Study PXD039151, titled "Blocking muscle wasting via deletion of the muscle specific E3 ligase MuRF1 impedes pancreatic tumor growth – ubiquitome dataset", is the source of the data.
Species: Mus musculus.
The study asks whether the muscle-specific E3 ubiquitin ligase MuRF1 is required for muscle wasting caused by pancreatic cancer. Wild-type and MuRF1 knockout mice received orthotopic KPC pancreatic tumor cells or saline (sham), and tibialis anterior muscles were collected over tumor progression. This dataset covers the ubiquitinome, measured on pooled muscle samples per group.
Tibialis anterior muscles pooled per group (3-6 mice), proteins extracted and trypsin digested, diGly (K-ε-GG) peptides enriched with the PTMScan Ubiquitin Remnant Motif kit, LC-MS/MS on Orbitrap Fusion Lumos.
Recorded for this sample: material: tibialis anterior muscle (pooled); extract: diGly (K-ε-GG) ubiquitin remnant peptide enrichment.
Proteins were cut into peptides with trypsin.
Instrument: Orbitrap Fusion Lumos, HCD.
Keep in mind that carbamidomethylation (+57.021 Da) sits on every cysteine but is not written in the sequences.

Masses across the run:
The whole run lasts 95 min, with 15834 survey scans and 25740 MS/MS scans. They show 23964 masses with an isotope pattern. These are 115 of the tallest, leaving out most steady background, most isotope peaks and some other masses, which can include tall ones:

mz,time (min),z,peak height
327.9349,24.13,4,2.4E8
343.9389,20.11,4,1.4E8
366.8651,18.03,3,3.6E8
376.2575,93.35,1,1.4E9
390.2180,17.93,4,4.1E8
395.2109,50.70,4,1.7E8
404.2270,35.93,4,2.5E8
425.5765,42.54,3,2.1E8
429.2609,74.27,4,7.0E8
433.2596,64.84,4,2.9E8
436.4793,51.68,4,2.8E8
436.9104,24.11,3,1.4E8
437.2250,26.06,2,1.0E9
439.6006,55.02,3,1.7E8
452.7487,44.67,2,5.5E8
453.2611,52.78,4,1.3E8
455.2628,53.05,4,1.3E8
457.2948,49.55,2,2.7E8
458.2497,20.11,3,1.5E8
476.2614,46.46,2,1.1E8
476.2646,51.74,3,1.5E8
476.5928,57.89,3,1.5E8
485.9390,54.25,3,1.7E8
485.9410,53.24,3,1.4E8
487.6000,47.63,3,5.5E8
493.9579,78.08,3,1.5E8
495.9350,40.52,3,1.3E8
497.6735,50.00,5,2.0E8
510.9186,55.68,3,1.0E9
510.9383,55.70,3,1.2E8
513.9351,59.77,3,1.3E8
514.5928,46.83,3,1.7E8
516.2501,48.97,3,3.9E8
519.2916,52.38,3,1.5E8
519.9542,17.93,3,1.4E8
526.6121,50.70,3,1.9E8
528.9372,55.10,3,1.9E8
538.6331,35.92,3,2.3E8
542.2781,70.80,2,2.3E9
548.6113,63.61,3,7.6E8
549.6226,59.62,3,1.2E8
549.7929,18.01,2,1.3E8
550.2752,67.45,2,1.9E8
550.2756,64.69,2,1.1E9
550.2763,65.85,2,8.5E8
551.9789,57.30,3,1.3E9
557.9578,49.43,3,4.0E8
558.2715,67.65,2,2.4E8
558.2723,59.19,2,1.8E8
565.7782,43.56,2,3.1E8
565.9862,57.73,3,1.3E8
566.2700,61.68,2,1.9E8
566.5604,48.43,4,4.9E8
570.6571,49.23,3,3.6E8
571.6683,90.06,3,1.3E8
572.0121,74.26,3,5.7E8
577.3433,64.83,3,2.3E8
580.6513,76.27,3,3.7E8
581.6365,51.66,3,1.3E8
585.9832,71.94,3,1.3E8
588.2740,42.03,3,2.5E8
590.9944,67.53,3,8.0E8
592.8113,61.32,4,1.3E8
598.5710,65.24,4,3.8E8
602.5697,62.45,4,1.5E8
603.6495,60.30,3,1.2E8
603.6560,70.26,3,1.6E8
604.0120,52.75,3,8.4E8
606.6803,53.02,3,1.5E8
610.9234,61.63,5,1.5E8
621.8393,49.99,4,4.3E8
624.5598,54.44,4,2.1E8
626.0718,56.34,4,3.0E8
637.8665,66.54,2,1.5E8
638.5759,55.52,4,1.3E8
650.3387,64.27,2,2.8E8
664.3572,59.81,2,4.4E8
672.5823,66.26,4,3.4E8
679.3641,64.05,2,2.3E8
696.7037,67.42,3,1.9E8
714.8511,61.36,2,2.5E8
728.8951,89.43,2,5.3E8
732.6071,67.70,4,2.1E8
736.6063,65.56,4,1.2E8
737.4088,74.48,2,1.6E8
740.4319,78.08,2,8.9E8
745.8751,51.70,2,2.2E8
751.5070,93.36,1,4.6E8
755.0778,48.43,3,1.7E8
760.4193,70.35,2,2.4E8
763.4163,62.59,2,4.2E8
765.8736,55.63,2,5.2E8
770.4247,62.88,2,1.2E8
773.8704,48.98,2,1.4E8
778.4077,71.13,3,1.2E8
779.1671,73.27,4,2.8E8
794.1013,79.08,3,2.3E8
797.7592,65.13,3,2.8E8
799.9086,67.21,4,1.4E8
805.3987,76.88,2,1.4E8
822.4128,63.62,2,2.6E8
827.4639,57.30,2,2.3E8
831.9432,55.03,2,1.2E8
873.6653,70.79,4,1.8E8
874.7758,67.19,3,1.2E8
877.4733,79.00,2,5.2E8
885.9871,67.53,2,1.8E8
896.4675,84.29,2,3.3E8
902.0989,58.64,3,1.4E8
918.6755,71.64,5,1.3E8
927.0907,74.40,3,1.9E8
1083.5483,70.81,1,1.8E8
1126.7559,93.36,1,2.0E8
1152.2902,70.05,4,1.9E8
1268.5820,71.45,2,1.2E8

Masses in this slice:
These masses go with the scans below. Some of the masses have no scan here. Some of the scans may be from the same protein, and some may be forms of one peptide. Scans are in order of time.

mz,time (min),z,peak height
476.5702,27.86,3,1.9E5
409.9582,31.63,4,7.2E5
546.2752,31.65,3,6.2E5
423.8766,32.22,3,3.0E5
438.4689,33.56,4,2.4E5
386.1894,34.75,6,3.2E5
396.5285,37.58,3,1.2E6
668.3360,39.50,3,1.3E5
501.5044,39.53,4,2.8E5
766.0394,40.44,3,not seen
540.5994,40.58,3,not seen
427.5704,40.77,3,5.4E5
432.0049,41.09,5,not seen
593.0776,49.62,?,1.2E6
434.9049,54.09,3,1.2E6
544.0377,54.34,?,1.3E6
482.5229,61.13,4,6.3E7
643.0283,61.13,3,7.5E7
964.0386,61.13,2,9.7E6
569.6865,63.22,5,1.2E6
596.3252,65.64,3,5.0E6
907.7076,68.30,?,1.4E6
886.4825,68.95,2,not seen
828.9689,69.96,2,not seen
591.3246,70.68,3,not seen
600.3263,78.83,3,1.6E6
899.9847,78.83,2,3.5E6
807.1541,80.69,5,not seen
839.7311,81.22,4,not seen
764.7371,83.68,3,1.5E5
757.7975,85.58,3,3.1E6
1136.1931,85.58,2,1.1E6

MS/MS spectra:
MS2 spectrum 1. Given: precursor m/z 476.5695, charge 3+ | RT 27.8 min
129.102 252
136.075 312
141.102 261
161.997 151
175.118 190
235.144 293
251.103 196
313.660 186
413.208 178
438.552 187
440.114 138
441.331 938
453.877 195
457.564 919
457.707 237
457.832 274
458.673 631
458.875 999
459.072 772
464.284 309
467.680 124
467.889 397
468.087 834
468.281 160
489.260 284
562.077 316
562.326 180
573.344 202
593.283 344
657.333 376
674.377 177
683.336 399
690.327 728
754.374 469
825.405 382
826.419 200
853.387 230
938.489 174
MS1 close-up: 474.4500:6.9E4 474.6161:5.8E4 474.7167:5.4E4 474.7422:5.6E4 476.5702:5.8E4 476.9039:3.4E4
Peak labels: 175.118 -> y1+, 489.260 -> y3+, 313.660 -> y4++, 683.336 -> y5+, 754.374 -> y6+, 825.405 -> y7+, 413.208 -> y7++, 938.489 -> y8+, 593.283 -> y10++
Candidates, best first: {"K(gg)SCLAAGHQWR": 0.99}
From: Fat storage-inducing transmembrane protein 1 (Fitm1, Q91V79)

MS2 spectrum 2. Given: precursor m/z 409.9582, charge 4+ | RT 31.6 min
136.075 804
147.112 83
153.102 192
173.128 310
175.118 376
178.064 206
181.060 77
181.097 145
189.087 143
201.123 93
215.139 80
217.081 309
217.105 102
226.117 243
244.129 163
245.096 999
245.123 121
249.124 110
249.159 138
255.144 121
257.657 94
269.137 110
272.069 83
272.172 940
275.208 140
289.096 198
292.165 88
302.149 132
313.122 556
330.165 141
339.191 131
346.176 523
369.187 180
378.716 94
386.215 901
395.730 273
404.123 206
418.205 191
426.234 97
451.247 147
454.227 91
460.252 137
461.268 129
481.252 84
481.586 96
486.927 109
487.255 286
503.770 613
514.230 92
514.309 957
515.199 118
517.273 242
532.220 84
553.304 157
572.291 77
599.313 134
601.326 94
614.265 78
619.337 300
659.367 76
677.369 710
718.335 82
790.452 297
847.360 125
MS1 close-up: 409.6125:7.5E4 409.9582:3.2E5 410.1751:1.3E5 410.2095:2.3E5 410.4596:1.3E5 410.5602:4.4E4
Peak labels: 175.118 -> y1+, 272.172 -> y2+, 386.215 -> y3+, 514.309 -> y4+, 257.657 -> y4++, 677.369 -> y5+, 339.191 -> y5++, 790.452 -> y6+, 395.730 -> y6++, 460.252 -> y7++, 503.770 -> y8++, 553.304 -> y9++, 289.096 -> b2+, 404.123 -> b3+, 532.220 -> b4+, 847.360 -> b7+, 255.144 -> y2-NH3+, 369.187 -> y3-NH3+, 451.247 -> y7-H2O++, 272.069 -> b2-NH3+, 515.199 -> b4-NH3+, 614.265 -> b5-NH3+, 189.087 -> int. SE-CO, 217.081 -> int. SE, 244.129 -> int. DK, 292.165 -> int. YK, 330.165 -> int. SEL, 136.075 -> imm. Y
Candidates, best first: {"CQDKVSELYKNPR": 0.99}
From: Glycogen phosphorylase, muscle form (Pygm, Q9WUB3)

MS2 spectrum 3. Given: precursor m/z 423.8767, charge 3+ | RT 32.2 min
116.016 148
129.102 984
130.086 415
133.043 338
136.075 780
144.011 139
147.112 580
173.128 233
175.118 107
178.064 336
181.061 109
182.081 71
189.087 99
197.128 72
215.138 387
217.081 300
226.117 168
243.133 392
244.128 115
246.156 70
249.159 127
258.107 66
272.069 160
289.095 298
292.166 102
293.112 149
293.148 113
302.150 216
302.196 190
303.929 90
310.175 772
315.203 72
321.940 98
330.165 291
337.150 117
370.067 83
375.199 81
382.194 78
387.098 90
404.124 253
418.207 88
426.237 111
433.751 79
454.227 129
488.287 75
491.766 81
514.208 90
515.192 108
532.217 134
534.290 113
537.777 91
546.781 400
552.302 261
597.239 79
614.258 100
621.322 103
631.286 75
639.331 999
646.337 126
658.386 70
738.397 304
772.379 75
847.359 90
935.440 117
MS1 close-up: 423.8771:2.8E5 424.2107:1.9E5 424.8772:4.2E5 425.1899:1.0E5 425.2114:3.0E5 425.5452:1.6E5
Against scan 2, this peptide measures about 367.20 Da lighter. The peaks in common include that scan's b2+, b3+, b4+ and b7+. Moved by the same mass: that scan's y4+ to 147.112 (y1+ here), y5+ to 310.175 (y2+ here).
Peak labels: 147.112 -> y1+, 310.175 -> y2+, 552.302 -> y4+, 639.331 -> y5+, 738.397 -> y6+, 433.751 -> y7++, 289.095 -> b2+, 404.124 -> b3+, 532.217 -> b4+, 631.286 -> b5+, 847.359 -> b7+, 129.102 -> y1-H2O+, 130.086 -> y1-NH3+, 292.166 -> y2-H2O+, 293.148 -> y2-NH3+, 534.290 -> y4-H2O+, 621.322 -> y5-H2O+, 546.781 -> y9-NH3++, 272.069 -> b2-NH3+, 387.098 -> b3-NH3+, 514.208 -> b4-H2O+, 515.192 -> b4-NH3+, 614.258 -> b5-NH3+, 133.043 -> a1+, 189.087 -> int. SE-CO, 215.138 -> int. EL-CO, 217.081 -> int. SE, 243.133 -> int. EL, 244.128 -> int. DK, 315.203 -> int. KVS, 330.165 -> int. SEL, 136.075 -> imm. Y
Candidates, best first: {"CQDKVSELYK": 0.99}
From: Glycogen phosphorylase, muscle form (Pygm, Q9WUB3)

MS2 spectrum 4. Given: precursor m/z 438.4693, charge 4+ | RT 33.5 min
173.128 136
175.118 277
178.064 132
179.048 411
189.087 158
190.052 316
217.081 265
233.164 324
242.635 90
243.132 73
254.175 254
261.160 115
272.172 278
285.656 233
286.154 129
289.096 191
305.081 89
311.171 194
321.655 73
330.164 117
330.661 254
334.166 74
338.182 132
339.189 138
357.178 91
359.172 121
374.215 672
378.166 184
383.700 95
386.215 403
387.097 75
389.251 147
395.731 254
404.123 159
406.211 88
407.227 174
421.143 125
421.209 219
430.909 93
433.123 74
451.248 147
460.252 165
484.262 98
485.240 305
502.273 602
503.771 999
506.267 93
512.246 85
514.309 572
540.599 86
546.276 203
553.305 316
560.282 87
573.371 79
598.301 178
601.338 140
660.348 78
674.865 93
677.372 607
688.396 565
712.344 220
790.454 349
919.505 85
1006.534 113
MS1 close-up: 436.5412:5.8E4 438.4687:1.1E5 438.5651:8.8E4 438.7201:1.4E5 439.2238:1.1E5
Compared with scan 2, this peptide measures about 114.04 Da heavier. Recurring here: scan 2's y4+, y5+, y5++, y6+, y6++, y7++, y8++ and y9++.
Peak labels: 175.118 -> y1+, 272.172 -> y2+, 386.215 -> y3+, 514.309 -> y4+, 677.372 -> y5+, 339.189 -> y5++, 790.454 -> y6+, 395.731 -> y6++, 919.505 -> y7+, 460.252 -> y7++, 1006.534 -> y8+, 503.771 -> y8++, 553.305 -> y9++, 289.096 -> b2+, 404.123 -> b3+, 660.348 -> y5-NH3+, 451.248 -> y7-H2O++, 387.097 -> b3-NH3+, 330.164 -> int. SEL, 406.211 -> int. YKN
Candidates, best first: {"CQDK(gg)VSELYKNPR": 0.99}
From: Glycogen phosphorylase, muscle form (Pygm, Q9WUB3)
Another precursor seems to contribute: SLHM(ox)INVQAQR, 3+, precursor 438.23. Ions: 338.182 -> b3+, 374.215 -> y3+, 502.273 -> y4+, 598.301 -> b5+, 601.338 -> y5+, 712.344 -> b6+

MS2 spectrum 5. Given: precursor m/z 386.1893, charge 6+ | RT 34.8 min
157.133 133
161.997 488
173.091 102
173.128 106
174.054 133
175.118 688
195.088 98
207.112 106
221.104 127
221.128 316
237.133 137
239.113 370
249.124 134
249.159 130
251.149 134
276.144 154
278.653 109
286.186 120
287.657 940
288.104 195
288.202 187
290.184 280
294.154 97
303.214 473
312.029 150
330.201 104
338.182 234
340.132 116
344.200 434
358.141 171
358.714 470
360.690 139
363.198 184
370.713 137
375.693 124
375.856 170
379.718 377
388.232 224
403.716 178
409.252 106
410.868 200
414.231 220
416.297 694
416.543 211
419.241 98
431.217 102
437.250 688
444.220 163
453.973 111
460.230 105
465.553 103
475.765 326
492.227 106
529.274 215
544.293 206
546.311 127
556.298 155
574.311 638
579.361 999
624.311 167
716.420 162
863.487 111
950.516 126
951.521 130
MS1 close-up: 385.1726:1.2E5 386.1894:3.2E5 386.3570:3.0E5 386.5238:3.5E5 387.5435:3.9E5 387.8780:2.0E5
Peak labels: 175.118 -> y1+, 303.214 -> y2+, 416.297 -> y3+, 579.361 -> y4+, 290.184 -> y4++, 716.420 -> y5+, 358.714 -> y5++, 863.487 -> y6+, 950.516 -> y7+, 475.765 -> y7++, 544.293 -> y8++, 363.198 -> y8+++, 624.311 -> y9++, 416.543 -> y9+++, 465.553 -> y10+++, 239.113 -> b2+, 338.182 -> b3+, 437.250 -> b4+, 574.311 -> b5+, 287.657 -> b5++, 344.200 -> b6++, 379.718 -> b7++, 286.186 -> y2-NH3+, 221.104 -> b2-H2O+, 419.241 -> b4-H2O+, 556.298 -> b5-H2O+, 278.653 -> b5-H2O++, 370.713 -> b7-H2O++, 409.252 -> a4+, 546.311 -> a5+, 237.133 -> int. VH, 251.149 -> int. HL, 951.521 -> y7+ M+1
Candidates, best first: {"HTVVHLACM(ox)CHSFHYIKR": 0.99}
From: Very-long-chain enoyl-CoA reductase (Tecr, Q9CY27)

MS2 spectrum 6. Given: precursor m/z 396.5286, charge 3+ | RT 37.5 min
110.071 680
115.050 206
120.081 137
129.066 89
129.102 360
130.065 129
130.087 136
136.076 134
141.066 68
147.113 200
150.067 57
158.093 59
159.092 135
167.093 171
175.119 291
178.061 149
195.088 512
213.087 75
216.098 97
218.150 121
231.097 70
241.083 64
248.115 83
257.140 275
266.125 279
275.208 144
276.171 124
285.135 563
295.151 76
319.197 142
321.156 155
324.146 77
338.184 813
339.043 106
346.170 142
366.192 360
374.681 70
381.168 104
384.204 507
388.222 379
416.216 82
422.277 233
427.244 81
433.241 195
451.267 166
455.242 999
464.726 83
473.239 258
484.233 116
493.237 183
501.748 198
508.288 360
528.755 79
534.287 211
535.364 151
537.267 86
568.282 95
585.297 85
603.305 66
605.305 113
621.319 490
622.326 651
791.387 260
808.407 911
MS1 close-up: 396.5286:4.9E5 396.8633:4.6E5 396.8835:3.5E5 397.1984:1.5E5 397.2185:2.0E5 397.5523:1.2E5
Peak labels: 175.119 -> y1+, 338.184 -> y2+, 451.267 -> y3+, 508.288 -> y4+, 622.326 -> y5+, 808.407 -> y6+, 473.239 -> y7++, 501.748 -> y8++, 537.267 -> y9++, 115.050 -> b2+, 321.156 -> y2-NH3+, 605.305 -> y5-NH3+, 791.387 -> y6-NH3+, 464.726 -> y7-NH3++, 493.237 -> y8-NH3++, 528.755 -> y9-NH3++, 158.093 -> a3+, 129.066 -> int. GA, 167.093 -> int. GH-CO, 195.088 -> int. GH, 266.125 -> int. AGH, 324.146 -> int. HW, 381.168 -> int. GHW, 110.071 -> imm. H, 136.076 -> imm. Y, 159.092 -> imm. W
Candidates, best first: {"GGAGHWNGLYR": 0.99}
From: Inositol 1,4,5-trisphosphate-gated calcium channel ITPR3 (Itpr3, P70227)
Another precursor seems to contribute: HFVALSTNTAK, 3+, precursor 396.88. Ions: 147.113 -> y1+, 218.150 -> y2+, 285.135 -> b2+, 319.197 -> y3+, 384.204 -> b3+, 433.241 -> y4+, 455.242 -> b4+, 534.287 -> y5+, 621.319 -> y6+

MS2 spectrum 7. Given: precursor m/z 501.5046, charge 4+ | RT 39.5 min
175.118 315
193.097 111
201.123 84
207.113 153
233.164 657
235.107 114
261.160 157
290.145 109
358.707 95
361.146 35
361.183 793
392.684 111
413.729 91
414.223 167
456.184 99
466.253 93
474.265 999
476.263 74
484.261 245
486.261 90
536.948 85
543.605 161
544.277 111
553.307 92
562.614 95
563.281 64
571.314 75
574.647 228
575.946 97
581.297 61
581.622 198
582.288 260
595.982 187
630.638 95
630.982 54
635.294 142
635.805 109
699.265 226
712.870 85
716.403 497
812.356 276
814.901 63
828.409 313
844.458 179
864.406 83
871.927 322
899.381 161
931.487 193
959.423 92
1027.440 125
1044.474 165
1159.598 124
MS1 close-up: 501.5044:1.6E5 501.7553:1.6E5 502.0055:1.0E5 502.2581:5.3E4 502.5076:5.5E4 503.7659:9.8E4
Peak labels: 175.118 -> y1+, 290.145 -> y2+, 361.183 -> y3+, 474.265 -> y4+, 716.403 -> y5+, 358.707 -> y5++, 844.458 -> y6+, 931.487 -> y7+, 466.253 -> y7++, 1159.598 -> y9+, 712.870 -> y11++, 828.409 -> y14++, 871.927 -> y15++, 581.622 -> y15+++, 630.638 -> y16+++, 261.160 -> b2+, 959.423 -> b9+, 413.729 -> y6-H2O++, 414.223 -> y6-NH3++, 635.294 -> b12-H2O++, 233.164 -> a2+, 201.123 -> int. LS, 207.113 -> int. FS-CO, 235.107 -> int. FS
Candidates, best first: {"IFSGSSHQDLSQK(gg)IADR": 0.99}
From: Ribose-phosphate pyrophosphokinase 1 (Prps1, Q9D7G0)

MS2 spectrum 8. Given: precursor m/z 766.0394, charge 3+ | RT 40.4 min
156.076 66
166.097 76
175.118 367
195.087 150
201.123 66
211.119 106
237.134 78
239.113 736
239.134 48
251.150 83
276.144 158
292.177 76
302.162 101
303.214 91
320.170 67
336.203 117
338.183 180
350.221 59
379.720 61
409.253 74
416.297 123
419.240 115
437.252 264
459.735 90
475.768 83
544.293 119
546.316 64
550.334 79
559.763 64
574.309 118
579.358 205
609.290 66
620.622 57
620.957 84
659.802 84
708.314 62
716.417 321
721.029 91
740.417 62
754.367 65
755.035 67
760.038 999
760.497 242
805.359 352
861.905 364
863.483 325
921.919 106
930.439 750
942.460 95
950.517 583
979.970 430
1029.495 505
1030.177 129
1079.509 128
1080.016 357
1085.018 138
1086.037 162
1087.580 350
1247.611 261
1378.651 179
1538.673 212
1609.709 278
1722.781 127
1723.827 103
Compared with scan 5, this peptide measures about 16.00 Da lighter. Recurring here: scan 5's y2+, y3+, y4+, y5+, y6+, y7+, y7++ and y8++.
Peak labels: 175.118 -> y1+, 303.214 -> y2+, 416.297 -> y3+, 579.358 -> y4+, 716.417 -> y5+, 863.483 -> y6+, 950.517 -> y7+, 475.768 -> y7++, 1087.580 -> y8+, 544.293 -> y8++, 1247.611 -> y9+, 1378.651 -> y10+, 1538.673 -> y11+, 1609.709 -> y12+, 805.359 -> y12++, 1722.781 -> y13+, 861.905 -> y13++, 930.439 -> y14++, 979.970 -> y15++, 1029.495 -> y16++, 1080.016 -> y17++, 239.113 -> b2+, 338.183 -> b3+, 437.252 -> b4+, 574.309 -> b5+, 379.720 -> b7++, 459.735 -> b8++, 921.919 -> y14-NH3++, 320.170 -> b3-H2O+, 419.240 -> b4-H2O+, 740.417 -> b7-H2O+, 708.314 -> b12-H2O++, 211.119 -> a2+, 409.253 -> a4+, 546.316 -> a5+, 760.038 -> parent-H2O+++, 201.123 -> int. TV, 237.134 -> int. VH, 251.150 -> int. HL, 336.203 -> int. VVH, 350.221 -> int. VHL
Candidates, best first: {"HTVVHLACMCHSFHYIKR": 0.99}
From: Very-long-chain enoyl-CoA reductase (Tecr, Q9CY27)

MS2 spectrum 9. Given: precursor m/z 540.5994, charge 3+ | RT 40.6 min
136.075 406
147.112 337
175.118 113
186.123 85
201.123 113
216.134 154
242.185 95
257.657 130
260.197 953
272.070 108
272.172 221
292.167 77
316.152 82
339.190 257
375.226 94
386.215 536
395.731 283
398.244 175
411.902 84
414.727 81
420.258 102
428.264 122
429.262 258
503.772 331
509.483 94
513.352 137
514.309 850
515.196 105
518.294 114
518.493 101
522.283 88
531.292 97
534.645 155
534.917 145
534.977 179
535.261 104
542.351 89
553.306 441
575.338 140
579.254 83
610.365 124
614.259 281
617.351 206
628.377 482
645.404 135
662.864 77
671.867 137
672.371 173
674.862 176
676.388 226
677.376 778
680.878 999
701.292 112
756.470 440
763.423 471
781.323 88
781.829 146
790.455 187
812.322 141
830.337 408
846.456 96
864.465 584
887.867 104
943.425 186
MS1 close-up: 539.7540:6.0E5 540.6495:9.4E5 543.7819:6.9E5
Against scan 2, the neutral mass is about 17.03 Da lighter. The peaks in common include that scan's y4+, y4++, y5+, y5++, y6+, y6++, y8++ and y9++. Moved by the same mass: scan 2's b2+ to 272.070, b4+ to 515.196, b7+ to 830.337.
Peak labels: 175.118 -> y1+, 272.172 -> y2+, 386.215 -> y3+, 514.309 -> y4+, 257.657 -> y4++, 677.376 -> y5+, 339.190 -> y5++, 790.455 -> y6+, 395.731 -> y6++, 503.772 -> y8++, 553.306 -> y9++, 617.351 -> y10++, 411.902 -> y10+++, 674.862 -> y11++, 272.070 -> b2+, 515.196 -> b4+, 614.259 -> b5+, 701.292 -> b6+, 830.337 -> b7+, 943.425 -> b8+, 812.322 -> b7-H2O+, 534.917 -> parent-NH3+++, 292.167 -> int. YK, 316.152 -> int. VSE, 136.075 -> imm. Y
Candidates, best first: {"CQ(-nh3)DKVSELYKNPR": 0.90}
From: Glycogen phosphorylase, muscle form (Pygm, Q9WUB3)

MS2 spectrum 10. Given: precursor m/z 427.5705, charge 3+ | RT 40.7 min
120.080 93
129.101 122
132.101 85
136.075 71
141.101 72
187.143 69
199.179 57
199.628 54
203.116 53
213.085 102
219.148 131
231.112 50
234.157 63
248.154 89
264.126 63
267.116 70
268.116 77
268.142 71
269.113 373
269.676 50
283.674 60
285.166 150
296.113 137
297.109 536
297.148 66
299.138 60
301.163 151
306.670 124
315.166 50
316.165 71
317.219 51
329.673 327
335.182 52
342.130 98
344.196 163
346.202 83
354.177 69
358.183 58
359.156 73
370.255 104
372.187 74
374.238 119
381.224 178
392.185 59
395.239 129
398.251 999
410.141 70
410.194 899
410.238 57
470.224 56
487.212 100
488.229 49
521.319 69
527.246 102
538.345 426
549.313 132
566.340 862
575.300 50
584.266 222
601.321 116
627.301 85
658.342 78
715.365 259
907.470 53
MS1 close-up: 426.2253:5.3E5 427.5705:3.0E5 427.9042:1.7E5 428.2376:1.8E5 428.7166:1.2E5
Peak labels: 132.101 -> y1+, 374.238 -> y2+, 715.365 -> y5+, 358.183 -> y5++, 285.166 -> b2+, 398.251 -> b3+, 199.628 -> b3++, 248.154 -> b4++, 566.340 -> b5+, 283.674 -> b5++, 907.470 -> b8+, 575.300 -> b9++, 268.142 -> b2-NH3+, 381.224 -> b3-NH3+, 549.313 -> b5-NH3+, 370.255 -> a3+, 538.345 -> a5+, 342.130 -> int. PDE, 487.212 -> int. DEK(gg), 584.266 -> int. PDEK(gg)
Candidates, best first: {"QRLPAPDEK(gg)I": 0.99}
From: Glycogen phosphorylase, muscle form (Pygm, Q9WUB3)

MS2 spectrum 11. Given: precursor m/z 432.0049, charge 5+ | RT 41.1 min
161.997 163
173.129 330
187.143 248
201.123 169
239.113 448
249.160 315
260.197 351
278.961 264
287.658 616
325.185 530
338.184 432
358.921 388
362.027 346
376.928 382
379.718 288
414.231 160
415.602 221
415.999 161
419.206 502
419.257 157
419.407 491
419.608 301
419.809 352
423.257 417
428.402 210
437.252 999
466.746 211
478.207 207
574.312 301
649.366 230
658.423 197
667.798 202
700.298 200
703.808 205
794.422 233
Relative to scan 5, this peptide measures about 156.10 Da lighter. Shared peaks include scan 5's b2+, b3+, b4+, b5+, b5++ and b7++. Shifted by that mass: that scan's y3+ to 260.197 (y2+ here), y4+ to 423.257 (y3+ here), y7+ to 794.422 (y6+ here).
Peak labels: 260.197 -> y2+, 423.257 -> y3+, 794.422 -> y6+, 239.113 -> b2+, 338.184 -> b3+, 437.252 -> b4+, 574.312 -> b5+, 287.658 -> b5++, 379.718 -> b7++, 419.206 -> parent-CH4SO^5, 428.402 -> parent-H2O^5, 419.407 -> parent-CH4SO^5 M+1, 419.608 -> parent-CH4SO^5 M+2, 419.809 -> parent-CH4SO^5 M+3
Candidates, best first: {"HTVVHLACM(ox)CHSFHYIK": 0.99}
From: Very-long-chain enoyl-CoA reductase (Tecr, Q9CY27)

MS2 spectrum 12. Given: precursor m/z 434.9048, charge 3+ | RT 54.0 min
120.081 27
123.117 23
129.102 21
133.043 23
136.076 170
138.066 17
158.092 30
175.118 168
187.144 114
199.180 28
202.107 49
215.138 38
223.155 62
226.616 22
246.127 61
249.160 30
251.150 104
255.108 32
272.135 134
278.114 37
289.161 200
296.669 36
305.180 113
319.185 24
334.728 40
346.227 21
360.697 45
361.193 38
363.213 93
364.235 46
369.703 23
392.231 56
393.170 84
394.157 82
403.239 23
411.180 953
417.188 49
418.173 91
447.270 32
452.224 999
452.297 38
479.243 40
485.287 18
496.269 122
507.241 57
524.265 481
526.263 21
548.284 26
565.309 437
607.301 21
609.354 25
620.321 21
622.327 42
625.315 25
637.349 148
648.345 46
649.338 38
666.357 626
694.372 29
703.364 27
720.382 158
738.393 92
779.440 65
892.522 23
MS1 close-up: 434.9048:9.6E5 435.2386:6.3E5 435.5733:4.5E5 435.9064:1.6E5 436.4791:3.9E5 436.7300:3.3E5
Peak labels: 175.118 -> y1+, 289.161 -> y2+, 452.224 -> y3+, 226.616 -> y3++, 565.309 -> y4+, 666.357 -> y5+, 779.440 -> y6+, 892.522 -> y7+, 411.180 -> b3+, 524.265 -> b4+, 637.349 -> b5+, 738.393 -> b6+, 369.703 -> b6++, 158.092 -> y1-NH3+, 272.135 -> y2-NH3+, 548.284 -> y4-NH3+, 648.345 -> y5-H2O+, 393.170 -> b3-H2O+, 720.382 -> b6-H2O+, 360.697 -> b6-H2O++, 133.043 -> a1+, 246.127 -> a2+, 496.269 -> a4+, 609.354 -> a5+, 187.144 -> int. IT-CO, 215.138 -> int. IT, 223.155 -> int. LH-CO, 251.150 -> int. LH, 278.114 -> int. YN, 364.235 -> int. LHI, 136.076 -> imm. Y
Candidates, best first: {"CLHIITLYNR": 0.99}
From: Glycogen phosphorylase, muscle form (Pygm, Q9WUB3) (or a close relative)

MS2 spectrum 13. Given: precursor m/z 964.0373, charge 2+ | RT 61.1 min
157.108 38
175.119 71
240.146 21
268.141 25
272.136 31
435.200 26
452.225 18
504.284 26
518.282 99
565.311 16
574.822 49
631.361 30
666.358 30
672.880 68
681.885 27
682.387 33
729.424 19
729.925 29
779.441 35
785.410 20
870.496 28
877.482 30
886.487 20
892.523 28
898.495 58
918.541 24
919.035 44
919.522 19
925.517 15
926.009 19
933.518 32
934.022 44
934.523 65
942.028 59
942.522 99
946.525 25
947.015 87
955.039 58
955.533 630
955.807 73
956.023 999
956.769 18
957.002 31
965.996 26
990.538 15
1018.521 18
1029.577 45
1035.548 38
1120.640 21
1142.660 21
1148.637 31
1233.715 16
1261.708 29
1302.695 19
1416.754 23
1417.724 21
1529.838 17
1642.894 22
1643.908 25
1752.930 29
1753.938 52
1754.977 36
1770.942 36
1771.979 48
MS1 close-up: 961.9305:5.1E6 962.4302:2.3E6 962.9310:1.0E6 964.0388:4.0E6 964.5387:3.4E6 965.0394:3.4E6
Relative to scan 12, this peptide measures about 624.37 Da heavier. Shared peaks include scan 12's y1+, y3+, y4+, y5+, y6+ and y7+. Moved by the same mass, divided by the ion's charge: scan 12's b3+ to 1035.548 (b8+ here), b4+ to 1148.637 (b9+ here), b5+ to 1261.708 (b10+ here), b6++ to 681.885 (b11++ here).
Peak labels: 175.119 -> y1+, 452.225 -> y3+, 565.311 -> y4+, 666.358 -> y5+, 779.441 -> y6+, 892.523 -> y7+, 1029.577 -> y8+, 1142.660 -> y9+, 1302.695 -> y10+, 1416.754 -> y11+, 1529.838 -> y12+, 1642.894 -> y13+, 1770.942 -> y14+, 785.410 -> b6+, 898.495 -> b7+, 1035.548 -> b8+, 518.282 -> b8++, 1148.637 -> b9+, 574.822 -> b9++, 1261.708 -> b10+, 631.361 -> b10++, 681.885 -> b11++, 1752.930 -> b14+, 157.108 -> y1-H2O+, 272.136 -> y2-NH3+, 435.200 -> y3-NH3+, 1753.938 -> y14-NH3+, 877.482 -> y14-NH3++, 268.141 -> b2-NH3+, 1018.521 -> b8-NH3+, 672.880 -> b11-H2O++, 729.424 -> b12-H2O++, 729.925 -> b12-NH3++, 870.496 -> a7+, 1120.640 -> a9+, 1233.715 -> a10+, 955.039 -> parent-H2O++, 955.533 -> parent-NH3++, 682.387 -> b11++ M+1, 1643.908 -> y13+ M+1
Candidates, best first: {"RQLLNCLHIITLYNR": 0.99}
From: Glycogen phosphorylase, muscle form (Pygm, Q9WUB3) (or a close relative)

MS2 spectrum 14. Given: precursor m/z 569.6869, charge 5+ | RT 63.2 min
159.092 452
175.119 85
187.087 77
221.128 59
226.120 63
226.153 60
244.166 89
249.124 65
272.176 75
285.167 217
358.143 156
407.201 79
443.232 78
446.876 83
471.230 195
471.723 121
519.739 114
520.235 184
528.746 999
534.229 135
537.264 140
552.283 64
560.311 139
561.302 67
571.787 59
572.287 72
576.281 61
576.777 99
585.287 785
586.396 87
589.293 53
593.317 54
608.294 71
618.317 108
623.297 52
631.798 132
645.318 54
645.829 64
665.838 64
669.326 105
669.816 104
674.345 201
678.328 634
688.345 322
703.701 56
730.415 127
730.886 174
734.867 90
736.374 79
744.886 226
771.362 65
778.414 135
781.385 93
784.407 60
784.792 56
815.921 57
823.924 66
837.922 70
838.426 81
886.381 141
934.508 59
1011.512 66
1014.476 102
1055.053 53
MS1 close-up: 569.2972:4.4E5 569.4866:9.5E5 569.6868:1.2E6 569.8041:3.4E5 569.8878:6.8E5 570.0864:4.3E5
Peak labels: -
Candidates, best first: not identified

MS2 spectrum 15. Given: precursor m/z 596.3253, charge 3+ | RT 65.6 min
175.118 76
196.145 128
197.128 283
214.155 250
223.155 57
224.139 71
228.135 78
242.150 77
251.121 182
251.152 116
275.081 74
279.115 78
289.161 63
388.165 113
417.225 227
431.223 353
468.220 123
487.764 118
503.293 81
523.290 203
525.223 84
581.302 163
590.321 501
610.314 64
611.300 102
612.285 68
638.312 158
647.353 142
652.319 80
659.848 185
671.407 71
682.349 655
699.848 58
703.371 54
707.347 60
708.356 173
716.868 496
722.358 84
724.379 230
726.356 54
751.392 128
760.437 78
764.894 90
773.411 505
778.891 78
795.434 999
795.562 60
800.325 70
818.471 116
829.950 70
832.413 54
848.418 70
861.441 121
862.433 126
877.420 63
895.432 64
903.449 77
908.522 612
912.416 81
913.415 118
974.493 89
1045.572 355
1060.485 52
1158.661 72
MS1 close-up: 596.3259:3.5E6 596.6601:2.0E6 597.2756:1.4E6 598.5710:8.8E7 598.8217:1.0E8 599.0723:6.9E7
Peak labels: -
Candidates, best first: none found

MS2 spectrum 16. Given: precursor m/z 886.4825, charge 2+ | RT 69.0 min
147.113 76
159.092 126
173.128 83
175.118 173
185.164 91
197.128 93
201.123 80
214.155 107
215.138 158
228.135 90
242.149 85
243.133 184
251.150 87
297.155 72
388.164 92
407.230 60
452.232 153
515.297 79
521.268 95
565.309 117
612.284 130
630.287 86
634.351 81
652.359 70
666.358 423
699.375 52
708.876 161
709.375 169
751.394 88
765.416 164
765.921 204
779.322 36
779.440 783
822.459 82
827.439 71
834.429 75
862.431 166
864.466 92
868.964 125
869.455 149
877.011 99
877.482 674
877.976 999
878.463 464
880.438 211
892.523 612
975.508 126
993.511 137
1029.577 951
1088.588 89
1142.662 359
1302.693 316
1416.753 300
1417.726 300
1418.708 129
Against scan 13, this peptide measures about 155.11 Da lighter. The peaks in common include that scan's y4+, y5+, y6+, y7+, y8+, y9+, y10+ and y11+. Shifted by that mass: that scan's b6+ to 630.287 (b5+ here), b8+ to 880.438 (b7+ here), b9+ to 993.511 (b8+ here).
Peak labels: 175.118 -> y1+, 452.232 -> y3+, 565.309 -> y4+, 666.358 -> y5+, 779.440 -> y6+, 892.523 -> y7+, 1029.577 -> y8+, 515.297 -> y8++, 1142.662 -> y9+, 1302.693 -> y10+, 1416.753 -> y11+, 708.876 -> y11++, 765.416 -> y12++, 243.133 -> b2+, 630.287 -> b5+, 880.438 -> b7+, 993.511 -> b8+, 612.284 -> b5-H2O+, 862.431 -> b7-H2O+, 975.508 -> b8-H2O+, 1088.588 -> b9-H2O+, 652.359 -> b11-NH3++, 215.138 -> a2+, 877.482 -> parent-H2O++, 877.976 -> parent-NH3++, 228.135 -> int. LN, 251.150 -> int. LH, 388.164 -> int. LNC, 709.375 -> y11++ M+1, 765.921 -> y12++ M+1
Candidates, best first: {"Q(deam)LLNCLHIITLYNR": 0.98}
From: Glycogen phosphorylase, muscle form (Pygm, Q9WUB3) (or a close relative)

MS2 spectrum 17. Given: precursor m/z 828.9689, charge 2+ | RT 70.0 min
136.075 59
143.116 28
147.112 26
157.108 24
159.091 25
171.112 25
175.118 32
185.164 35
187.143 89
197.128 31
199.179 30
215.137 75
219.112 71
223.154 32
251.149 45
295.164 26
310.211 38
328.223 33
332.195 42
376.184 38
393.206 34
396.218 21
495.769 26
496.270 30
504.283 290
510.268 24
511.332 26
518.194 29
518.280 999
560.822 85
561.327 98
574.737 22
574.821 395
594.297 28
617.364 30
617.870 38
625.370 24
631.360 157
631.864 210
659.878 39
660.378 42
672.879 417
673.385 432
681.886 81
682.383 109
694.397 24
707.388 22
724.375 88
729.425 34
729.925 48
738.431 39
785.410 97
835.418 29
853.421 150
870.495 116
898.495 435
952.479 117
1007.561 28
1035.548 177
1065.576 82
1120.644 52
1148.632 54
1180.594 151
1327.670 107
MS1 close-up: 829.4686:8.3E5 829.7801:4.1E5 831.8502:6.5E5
Compared with scan 13, this peptide measures about 270.14 Da lighter. Shared peaks include scan 13's b6+, b7+, b8+, b8++, b9+, b9++, b10++ and b11++. Shifted by that mass: that scan's y5+ to 396.218 (y3+ here).
Peak labels: 295.164 -> y2+, 396.218 -> y3+, 511.332 -> b4+, 625.370 -> b5+, 785.410 -> b6+, 393.206 -> b6++, 898.495 -> b7+, 1035.548 -> b8+, 518.280 -> b8++, 1148.632 -> b9+, 574.821 -> b9++, 631.360 -> b10++, 681.886 -> b11++, 738.431 -> b12++, 672.879 -> b11-H2O++, 673.385 -> b11-NH3++, 729.425 -> b12-H2O++, 729.925 -> b12-NH3++, 870.495 -> a7+, 1120.644 -> a9+, 187.143 -> int. IT-CO, 197.128 -> int. IT-H2O, 215.137 -> int. IT, 223.154 -> int. LH-CO, 251.149 -> int. LH, 310.211 -> int. IIT-H2O, 328.223 -> int. IIT, 136.075 -> imm. Y, 631.864 -> b10++ M+1, 682.383 -> b11++ M+1
Candidates, best first: {"RQLLNCLHIITLY": 0.99}
From: Glycogen phosphorylase, muscle form (Pygm, Q9WUB3) (or a close relative)

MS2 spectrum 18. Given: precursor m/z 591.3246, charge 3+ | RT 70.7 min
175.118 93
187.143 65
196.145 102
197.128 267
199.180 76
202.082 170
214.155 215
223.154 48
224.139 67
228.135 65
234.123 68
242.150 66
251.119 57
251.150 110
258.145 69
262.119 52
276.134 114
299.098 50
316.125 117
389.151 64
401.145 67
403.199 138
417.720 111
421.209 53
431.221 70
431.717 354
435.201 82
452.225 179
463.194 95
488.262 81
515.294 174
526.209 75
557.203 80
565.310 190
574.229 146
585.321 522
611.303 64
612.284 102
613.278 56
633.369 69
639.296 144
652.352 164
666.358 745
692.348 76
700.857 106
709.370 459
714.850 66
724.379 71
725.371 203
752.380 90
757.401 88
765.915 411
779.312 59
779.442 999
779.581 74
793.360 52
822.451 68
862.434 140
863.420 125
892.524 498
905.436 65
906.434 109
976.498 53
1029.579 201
Same neutral mass as scan 16, at another charge, but 2 min later. A modification may sit on another residue here, which would move the fragments between the two sites. Shared peaks include that scan's y1+, y3+, y4+, y5+, y6+, y7+, y8+ and y8++.
Peak labels: 175.118 -> y1+, 452.225 -> y3+, 565.310 -> y4+, 666.358 -> y5+, 779.442 -> y6+, 892.524 -> y7+, 1029.579 -> y8+, 515.294 -> y8++, 709.370 -> y11++, 765.915 -> y12++, 822.451 -> y13++, 242.150 -> b2+, 435.201 -> y3-NH3+, 700.857 -> y11-NH3++, 757.401 -> y12-NH3++, 224.139 -> b2-H2O+, 612.284 -> b5-H2O+, 725.371 -> b6-H2O+, 862.434 -> b7-H2O+, 431.717 -> b7-H2O++, 976.498 -> b8-NH3+, 488.262 -> b8-H2O++, 652.352 -> b11-NH3++, 214.155 -> a2+, 585.321 -> parent-H2O+++, 223.154 -> int. LH-CO, 251.150 -> int. LH, 389.151 -> int. LN(deam)C, 526.209 -> int. N(deam)CLH
Candidates, best first: {"QLLN(deam)CLHIITLYNR": 0.60}
From: Glycogen phosphorylase, muscle form (Pygm, Q9WUB3) (or a close relative), if the peptide is right

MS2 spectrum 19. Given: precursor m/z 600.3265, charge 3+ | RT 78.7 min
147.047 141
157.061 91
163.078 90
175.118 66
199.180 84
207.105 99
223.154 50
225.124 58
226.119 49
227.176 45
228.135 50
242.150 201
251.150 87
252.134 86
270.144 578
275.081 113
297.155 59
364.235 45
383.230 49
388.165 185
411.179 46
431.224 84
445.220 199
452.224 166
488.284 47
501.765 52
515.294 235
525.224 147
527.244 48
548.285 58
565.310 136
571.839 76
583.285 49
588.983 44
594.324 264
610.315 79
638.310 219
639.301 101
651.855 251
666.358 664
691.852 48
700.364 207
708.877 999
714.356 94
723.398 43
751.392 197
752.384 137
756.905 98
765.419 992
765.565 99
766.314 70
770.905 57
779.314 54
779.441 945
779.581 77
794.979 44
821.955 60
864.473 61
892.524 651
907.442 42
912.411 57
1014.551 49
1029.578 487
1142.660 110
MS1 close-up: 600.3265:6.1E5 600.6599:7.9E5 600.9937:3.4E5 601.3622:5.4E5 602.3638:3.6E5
Compared with scan 16, this peptide measures about 27.01 Da heavier. Shared peaks include scan 16's y5+, y6+, y7+, y8+, y8++, y9+, y11++ and y12++. Moved by the same mass: scan 16's b2+ to 270.144, b7+ to 907.442.
Peak labels: 175.118 -> y1+, 452.224 -> y3+, 565.310 -> y4+, 666.358 -> y5+, 779.441 -> y6+, 892.524 -> y7+, 1029.578 -> y8+, 515.294 -> y8++, 1142.660 -> y9+, 571.839 -> y9++, 651.855 -> y10++, 708.877 -> y11++, 765.419 -> y12++, 821.955 -> y13++, 157.061 -> b1+, 270.144 -> b2+, 383.230 -> b3+, 907.442 -> b7+, 548.285 -> y4-NH3+, 700.364 -> y11-NH3++, 756.905 -> y12-NH3++, 252.134 -> b2-H2O+, 639.301 -> b5-H2O+, 752.384 -> b6-H2O+, 445.220 -> b7-H2O++, 501.765 -> b8-H2O++, 242.150 -> a2+, 594.324 -> parent-H2O+++, 199.180 -> int. LL-CO, 223.154 -> int. LH-CO, 227.176 -> int. LL, 228.135 -> int. LN, 251.150 -> int. LH, 275.081 -> int. NC, 364.235 -> int. LHI, 388.165 -> int. LNC, 411.179 -> int. CLH, 525.224 -> int. NCLH
Candidates, best first: {"(fo)-QLLNCLHIITLYNR": 0.90}
From: Glycogen phosphorylase, muscle form (Pygm, Q9WUB3) (or a close relative)

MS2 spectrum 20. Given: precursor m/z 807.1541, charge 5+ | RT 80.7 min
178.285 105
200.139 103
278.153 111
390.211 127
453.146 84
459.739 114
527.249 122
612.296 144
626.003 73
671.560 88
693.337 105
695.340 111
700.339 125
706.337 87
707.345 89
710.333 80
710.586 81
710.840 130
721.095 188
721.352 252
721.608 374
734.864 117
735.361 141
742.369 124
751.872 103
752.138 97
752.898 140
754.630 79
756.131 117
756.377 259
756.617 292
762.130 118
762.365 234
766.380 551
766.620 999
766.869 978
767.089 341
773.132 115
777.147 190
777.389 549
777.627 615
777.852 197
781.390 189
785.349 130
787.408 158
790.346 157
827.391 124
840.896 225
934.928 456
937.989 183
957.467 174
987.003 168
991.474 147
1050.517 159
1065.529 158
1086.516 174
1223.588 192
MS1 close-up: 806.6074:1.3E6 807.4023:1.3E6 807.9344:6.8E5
Peak labels: -
Candidates, best first: no peptide assigned

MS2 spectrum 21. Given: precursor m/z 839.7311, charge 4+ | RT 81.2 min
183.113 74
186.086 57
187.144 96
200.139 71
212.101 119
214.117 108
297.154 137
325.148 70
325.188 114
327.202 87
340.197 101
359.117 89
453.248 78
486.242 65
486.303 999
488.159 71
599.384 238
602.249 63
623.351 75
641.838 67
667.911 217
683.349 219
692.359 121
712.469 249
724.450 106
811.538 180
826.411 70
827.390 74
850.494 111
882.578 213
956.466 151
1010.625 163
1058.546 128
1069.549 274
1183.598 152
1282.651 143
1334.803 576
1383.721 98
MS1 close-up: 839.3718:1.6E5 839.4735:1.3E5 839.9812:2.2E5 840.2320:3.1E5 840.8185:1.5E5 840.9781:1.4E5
Peak labels: 486.303 -> y3+, 599.384 -> y4+, 712.469 -> y5+, 811.538 -> y6+, 882.578 -> y7+, 1010.625 -> y8+, 1334.803 -> y11+, 667.911 -> y11++, 724.450 -> y12++, 359.117 -> b3+, 488.159 -> b4+, 956.466 -> b8+, 1069.549 -> b9+, 1183.598 -> b11+, 1282.651 -> b12+, 641.838 -> b12++, 1383.721 -> b13+, 692.359 -> b13++, 683.349 -> b13-H2O++, 186.086 -> int. QG, 212.101 -> int. PN, 214.117 -> int. GGV, 325.188 -> int. LPN, 327.202 -> int. LGGV, 340.197 -> int. PK(gg), 453.248 -> int. PNIQ, 623.351 -> int. PNIQAV
Candidates, best first: {"NDEELNKLLGGVTIAQGGVLPNIQAVLLPK(gg)K": 0.99}
From: Histone H2AX (H2ax, P27661) (or a close relative)

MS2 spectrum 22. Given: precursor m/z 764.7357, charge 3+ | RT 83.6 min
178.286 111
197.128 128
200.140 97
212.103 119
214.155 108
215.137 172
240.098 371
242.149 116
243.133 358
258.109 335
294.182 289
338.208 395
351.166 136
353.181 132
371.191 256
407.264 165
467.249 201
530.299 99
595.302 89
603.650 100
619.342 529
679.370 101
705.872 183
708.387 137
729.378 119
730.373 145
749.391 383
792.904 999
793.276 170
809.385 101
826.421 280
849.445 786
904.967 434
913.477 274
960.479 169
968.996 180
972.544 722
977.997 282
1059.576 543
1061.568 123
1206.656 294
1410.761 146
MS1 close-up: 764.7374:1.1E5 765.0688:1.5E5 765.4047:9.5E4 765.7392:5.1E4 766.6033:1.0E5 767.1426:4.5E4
Peak labels: 294.182 -> y2+, 407.264 -> y3+, 619.342 -> y5+, 972.544 -> y8+, 1059.576 -> y9+, 530.299 -> y9++, 1206.656 -> y10+, 1410.761 -> y12+, 705.872 -> y12++, 749.391 -> y13++, 792.904 -> y14++, 849.445 -> y15++, 913.477 -> y16++, 977.997 -> y17++, 338.208 -> b3+, 467.249 -> b4+, 595.302 -> b5+, 708.387 -> b6+, 730.373 -> y6-NH3+, 904.967 -> y16-NH3++, 968.996 -> y17-H2O++, 197.128 -> a2+, 214.155 -> int. QL-CO, 215.137 -> int. IE-CO, 240.098 -> int. EQ-H2O, 242.149 -> int. QL, 243.133 -> int. IE, 258.109 -> int. EQ, 353.181 -> int. IEQ-H2O, 371.191 -> int. IEQ
Candidates, best first: {"(pyro)-QIIEQLSSGFFSPKQPDLFK": 0.99}
From: Glycogen phosphorylase, muscle form (Pygm, Q9WUB3)

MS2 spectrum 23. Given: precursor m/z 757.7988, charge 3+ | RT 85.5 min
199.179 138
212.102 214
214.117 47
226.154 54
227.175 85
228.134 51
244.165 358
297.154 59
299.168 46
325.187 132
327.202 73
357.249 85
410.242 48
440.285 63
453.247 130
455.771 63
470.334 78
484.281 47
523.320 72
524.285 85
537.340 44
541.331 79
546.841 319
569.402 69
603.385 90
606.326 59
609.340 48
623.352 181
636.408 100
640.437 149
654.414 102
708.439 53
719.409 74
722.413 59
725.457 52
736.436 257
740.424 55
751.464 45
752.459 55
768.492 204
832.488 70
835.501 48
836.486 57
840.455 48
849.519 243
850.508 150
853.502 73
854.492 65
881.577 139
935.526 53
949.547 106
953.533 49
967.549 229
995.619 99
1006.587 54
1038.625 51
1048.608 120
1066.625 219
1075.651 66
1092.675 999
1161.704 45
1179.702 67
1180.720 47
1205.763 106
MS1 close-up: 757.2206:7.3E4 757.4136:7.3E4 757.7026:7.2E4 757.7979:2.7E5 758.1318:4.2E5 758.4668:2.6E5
Peak labels: 244.165 -> y2+, 357.249 -> y3+, 470.334 -> y4+, 569.402 -> y5+, 640.437 -> y6+, 768.492 -> y7+, 881.577 -> y8+, 995.619 -> y9+, 1092.675 -> y10+, 546.841 -> y10++, 1205.763 -> y11+, 603.385 -> y11++, 227.175 -> b2+, 440.285 -> b5+, 541.331 -> b6+, 654.414 -> b7+, 725.457 -> b8+, 853.502 -> b9+, 967.549 -> b11+, 1066.625 -> b12+, 1179.702 -> b13+, 226.154 -> y2-H2O+, 751.464 -> y7-NH3+, 1075.651 -> y10-NH3+, 523.320 -> b6-H2O+, 636.408 -> b7-H2O+, 835.501 -> b9-H2O+, 836.486 -> b9-NH3+, 949.547 -> b11-H2O+, 1048.608 -> b12-H2O+, 1161.704 -> b13-H2O+, 199.179 -> a2+, 1038.625 -> a12+, 212.102 -> int. PN, 214.117 -> int. GGV, 228.134 -> int. NI, 299.168 -> int. QAV, 325.187 -> int. LPN, 327.202 -> int. LGGV, 453.247 -> int. PNIQ, 524.285 -> int. PNIQA, 623.352 -> int. PNIQAV
Candidates, best first: {"LLGGVTIAQGGVLPNIQAVLLPK": 0.99}
From: Histone H2AX (H2ax, P27661) (or a close relative)

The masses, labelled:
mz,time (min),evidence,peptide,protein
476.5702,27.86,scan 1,K(gg)SCLAAGHQWR,Fitm1
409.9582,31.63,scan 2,CQDKVSELYKNPR,Pygm
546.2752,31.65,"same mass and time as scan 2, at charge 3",CQDKVSELYKNPR,Pygm
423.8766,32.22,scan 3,CQDKVSELYK,Pygm
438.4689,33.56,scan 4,CQDK(gg)VSELYKNPR,Pygm
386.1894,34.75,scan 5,HTVVHLACM(ox)CHSFHYIKR,Tecr
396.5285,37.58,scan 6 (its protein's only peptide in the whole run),GGAGHWNGLYR,Itpr3 (rests on one peptide)
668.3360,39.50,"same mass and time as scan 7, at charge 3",IFSGSSHQDLSQK(gg)IADR,Prps1
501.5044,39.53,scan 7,IFSGSSHQDLSQK(gg)IADR,Prps1
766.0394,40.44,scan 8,HTVVHLACMCHSFHYIKR,Tecr
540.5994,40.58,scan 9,CQ(-nh3)DKVSELYKNPR,Pygm
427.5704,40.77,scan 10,QRLPAPDEK(gg)I,Pygm
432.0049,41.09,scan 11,HTVVHLACM(ox)CHSFHYIK,Tecr
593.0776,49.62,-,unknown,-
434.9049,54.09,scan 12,CLHIITLYNR,Pygm (or a close relative)
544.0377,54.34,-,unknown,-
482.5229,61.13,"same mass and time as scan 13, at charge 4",RQLLNCLHIITLYNR,Pygm (or a close relative)
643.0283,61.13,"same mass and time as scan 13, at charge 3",RQLLNCLHIITLYNR,Pygm (or a close relative)
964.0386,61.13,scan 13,RQLLNCLHIITLYNR,Pygm (or a close relative)
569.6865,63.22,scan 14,unknown,-
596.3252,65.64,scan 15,unknown,-
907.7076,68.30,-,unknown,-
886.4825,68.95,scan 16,Q(deam)LLNCLHIITLYNR,Pygm (or a close relative)
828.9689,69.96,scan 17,RQLLNCLHIITLY,Pygm (or a close relative)
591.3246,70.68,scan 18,QLLN(deam)CLHIITLYNR (uncertain),"Pygm (or a close relative), if the peptide is right"
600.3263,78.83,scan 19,(fo)-QLLNCLHIITLYNR,Pygm (or a close relative)
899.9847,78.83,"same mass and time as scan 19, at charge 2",(fo)-QLLNCLHIITLYNR,Pygm (or a close relative)
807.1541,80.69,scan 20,unknown,-
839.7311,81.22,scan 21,NDEELNKLLGGVTIAQGGVLPNIQAVLLPK(gg)K,H2ax (or a close relative)
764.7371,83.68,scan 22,(pyro)-QIIEQLSSGFFSPKQPDLFK,Pygm
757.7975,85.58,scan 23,LLGGVTIAQGGVLPNIQAVLLPK,H2ax (or a close relative)
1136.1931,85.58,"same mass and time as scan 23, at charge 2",LLGGVTIAQGGVLPNIQAVLLPK,H2ax (or a close relative)

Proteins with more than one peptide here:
- Scans 2, 3, 4, 9, 10, 12, 13, 16, 17, 19 and 22: 8 peptides of Glycogen phosphorylase, muscle form (Pygm, Q9WUB3). These scans cover residues 576-590, 741-760, 784-796 and 833-842 of its 842 residues. 4 of the peptides could also come from a close relative. Scan 18 may belong here too.
- Scans 5, 8 and 11: 2 peptides of Very-long-chain enoyl-CoA reductase (Tecr, Q9CY27). These scans cover residues 124-141 of its 308 residues.
- Scans 21 and 23: 2 peptides of Histone H2AX (H2ax, P27661). These scans cover residues 90-120 of its 143 residues. Each could also come from a close relative.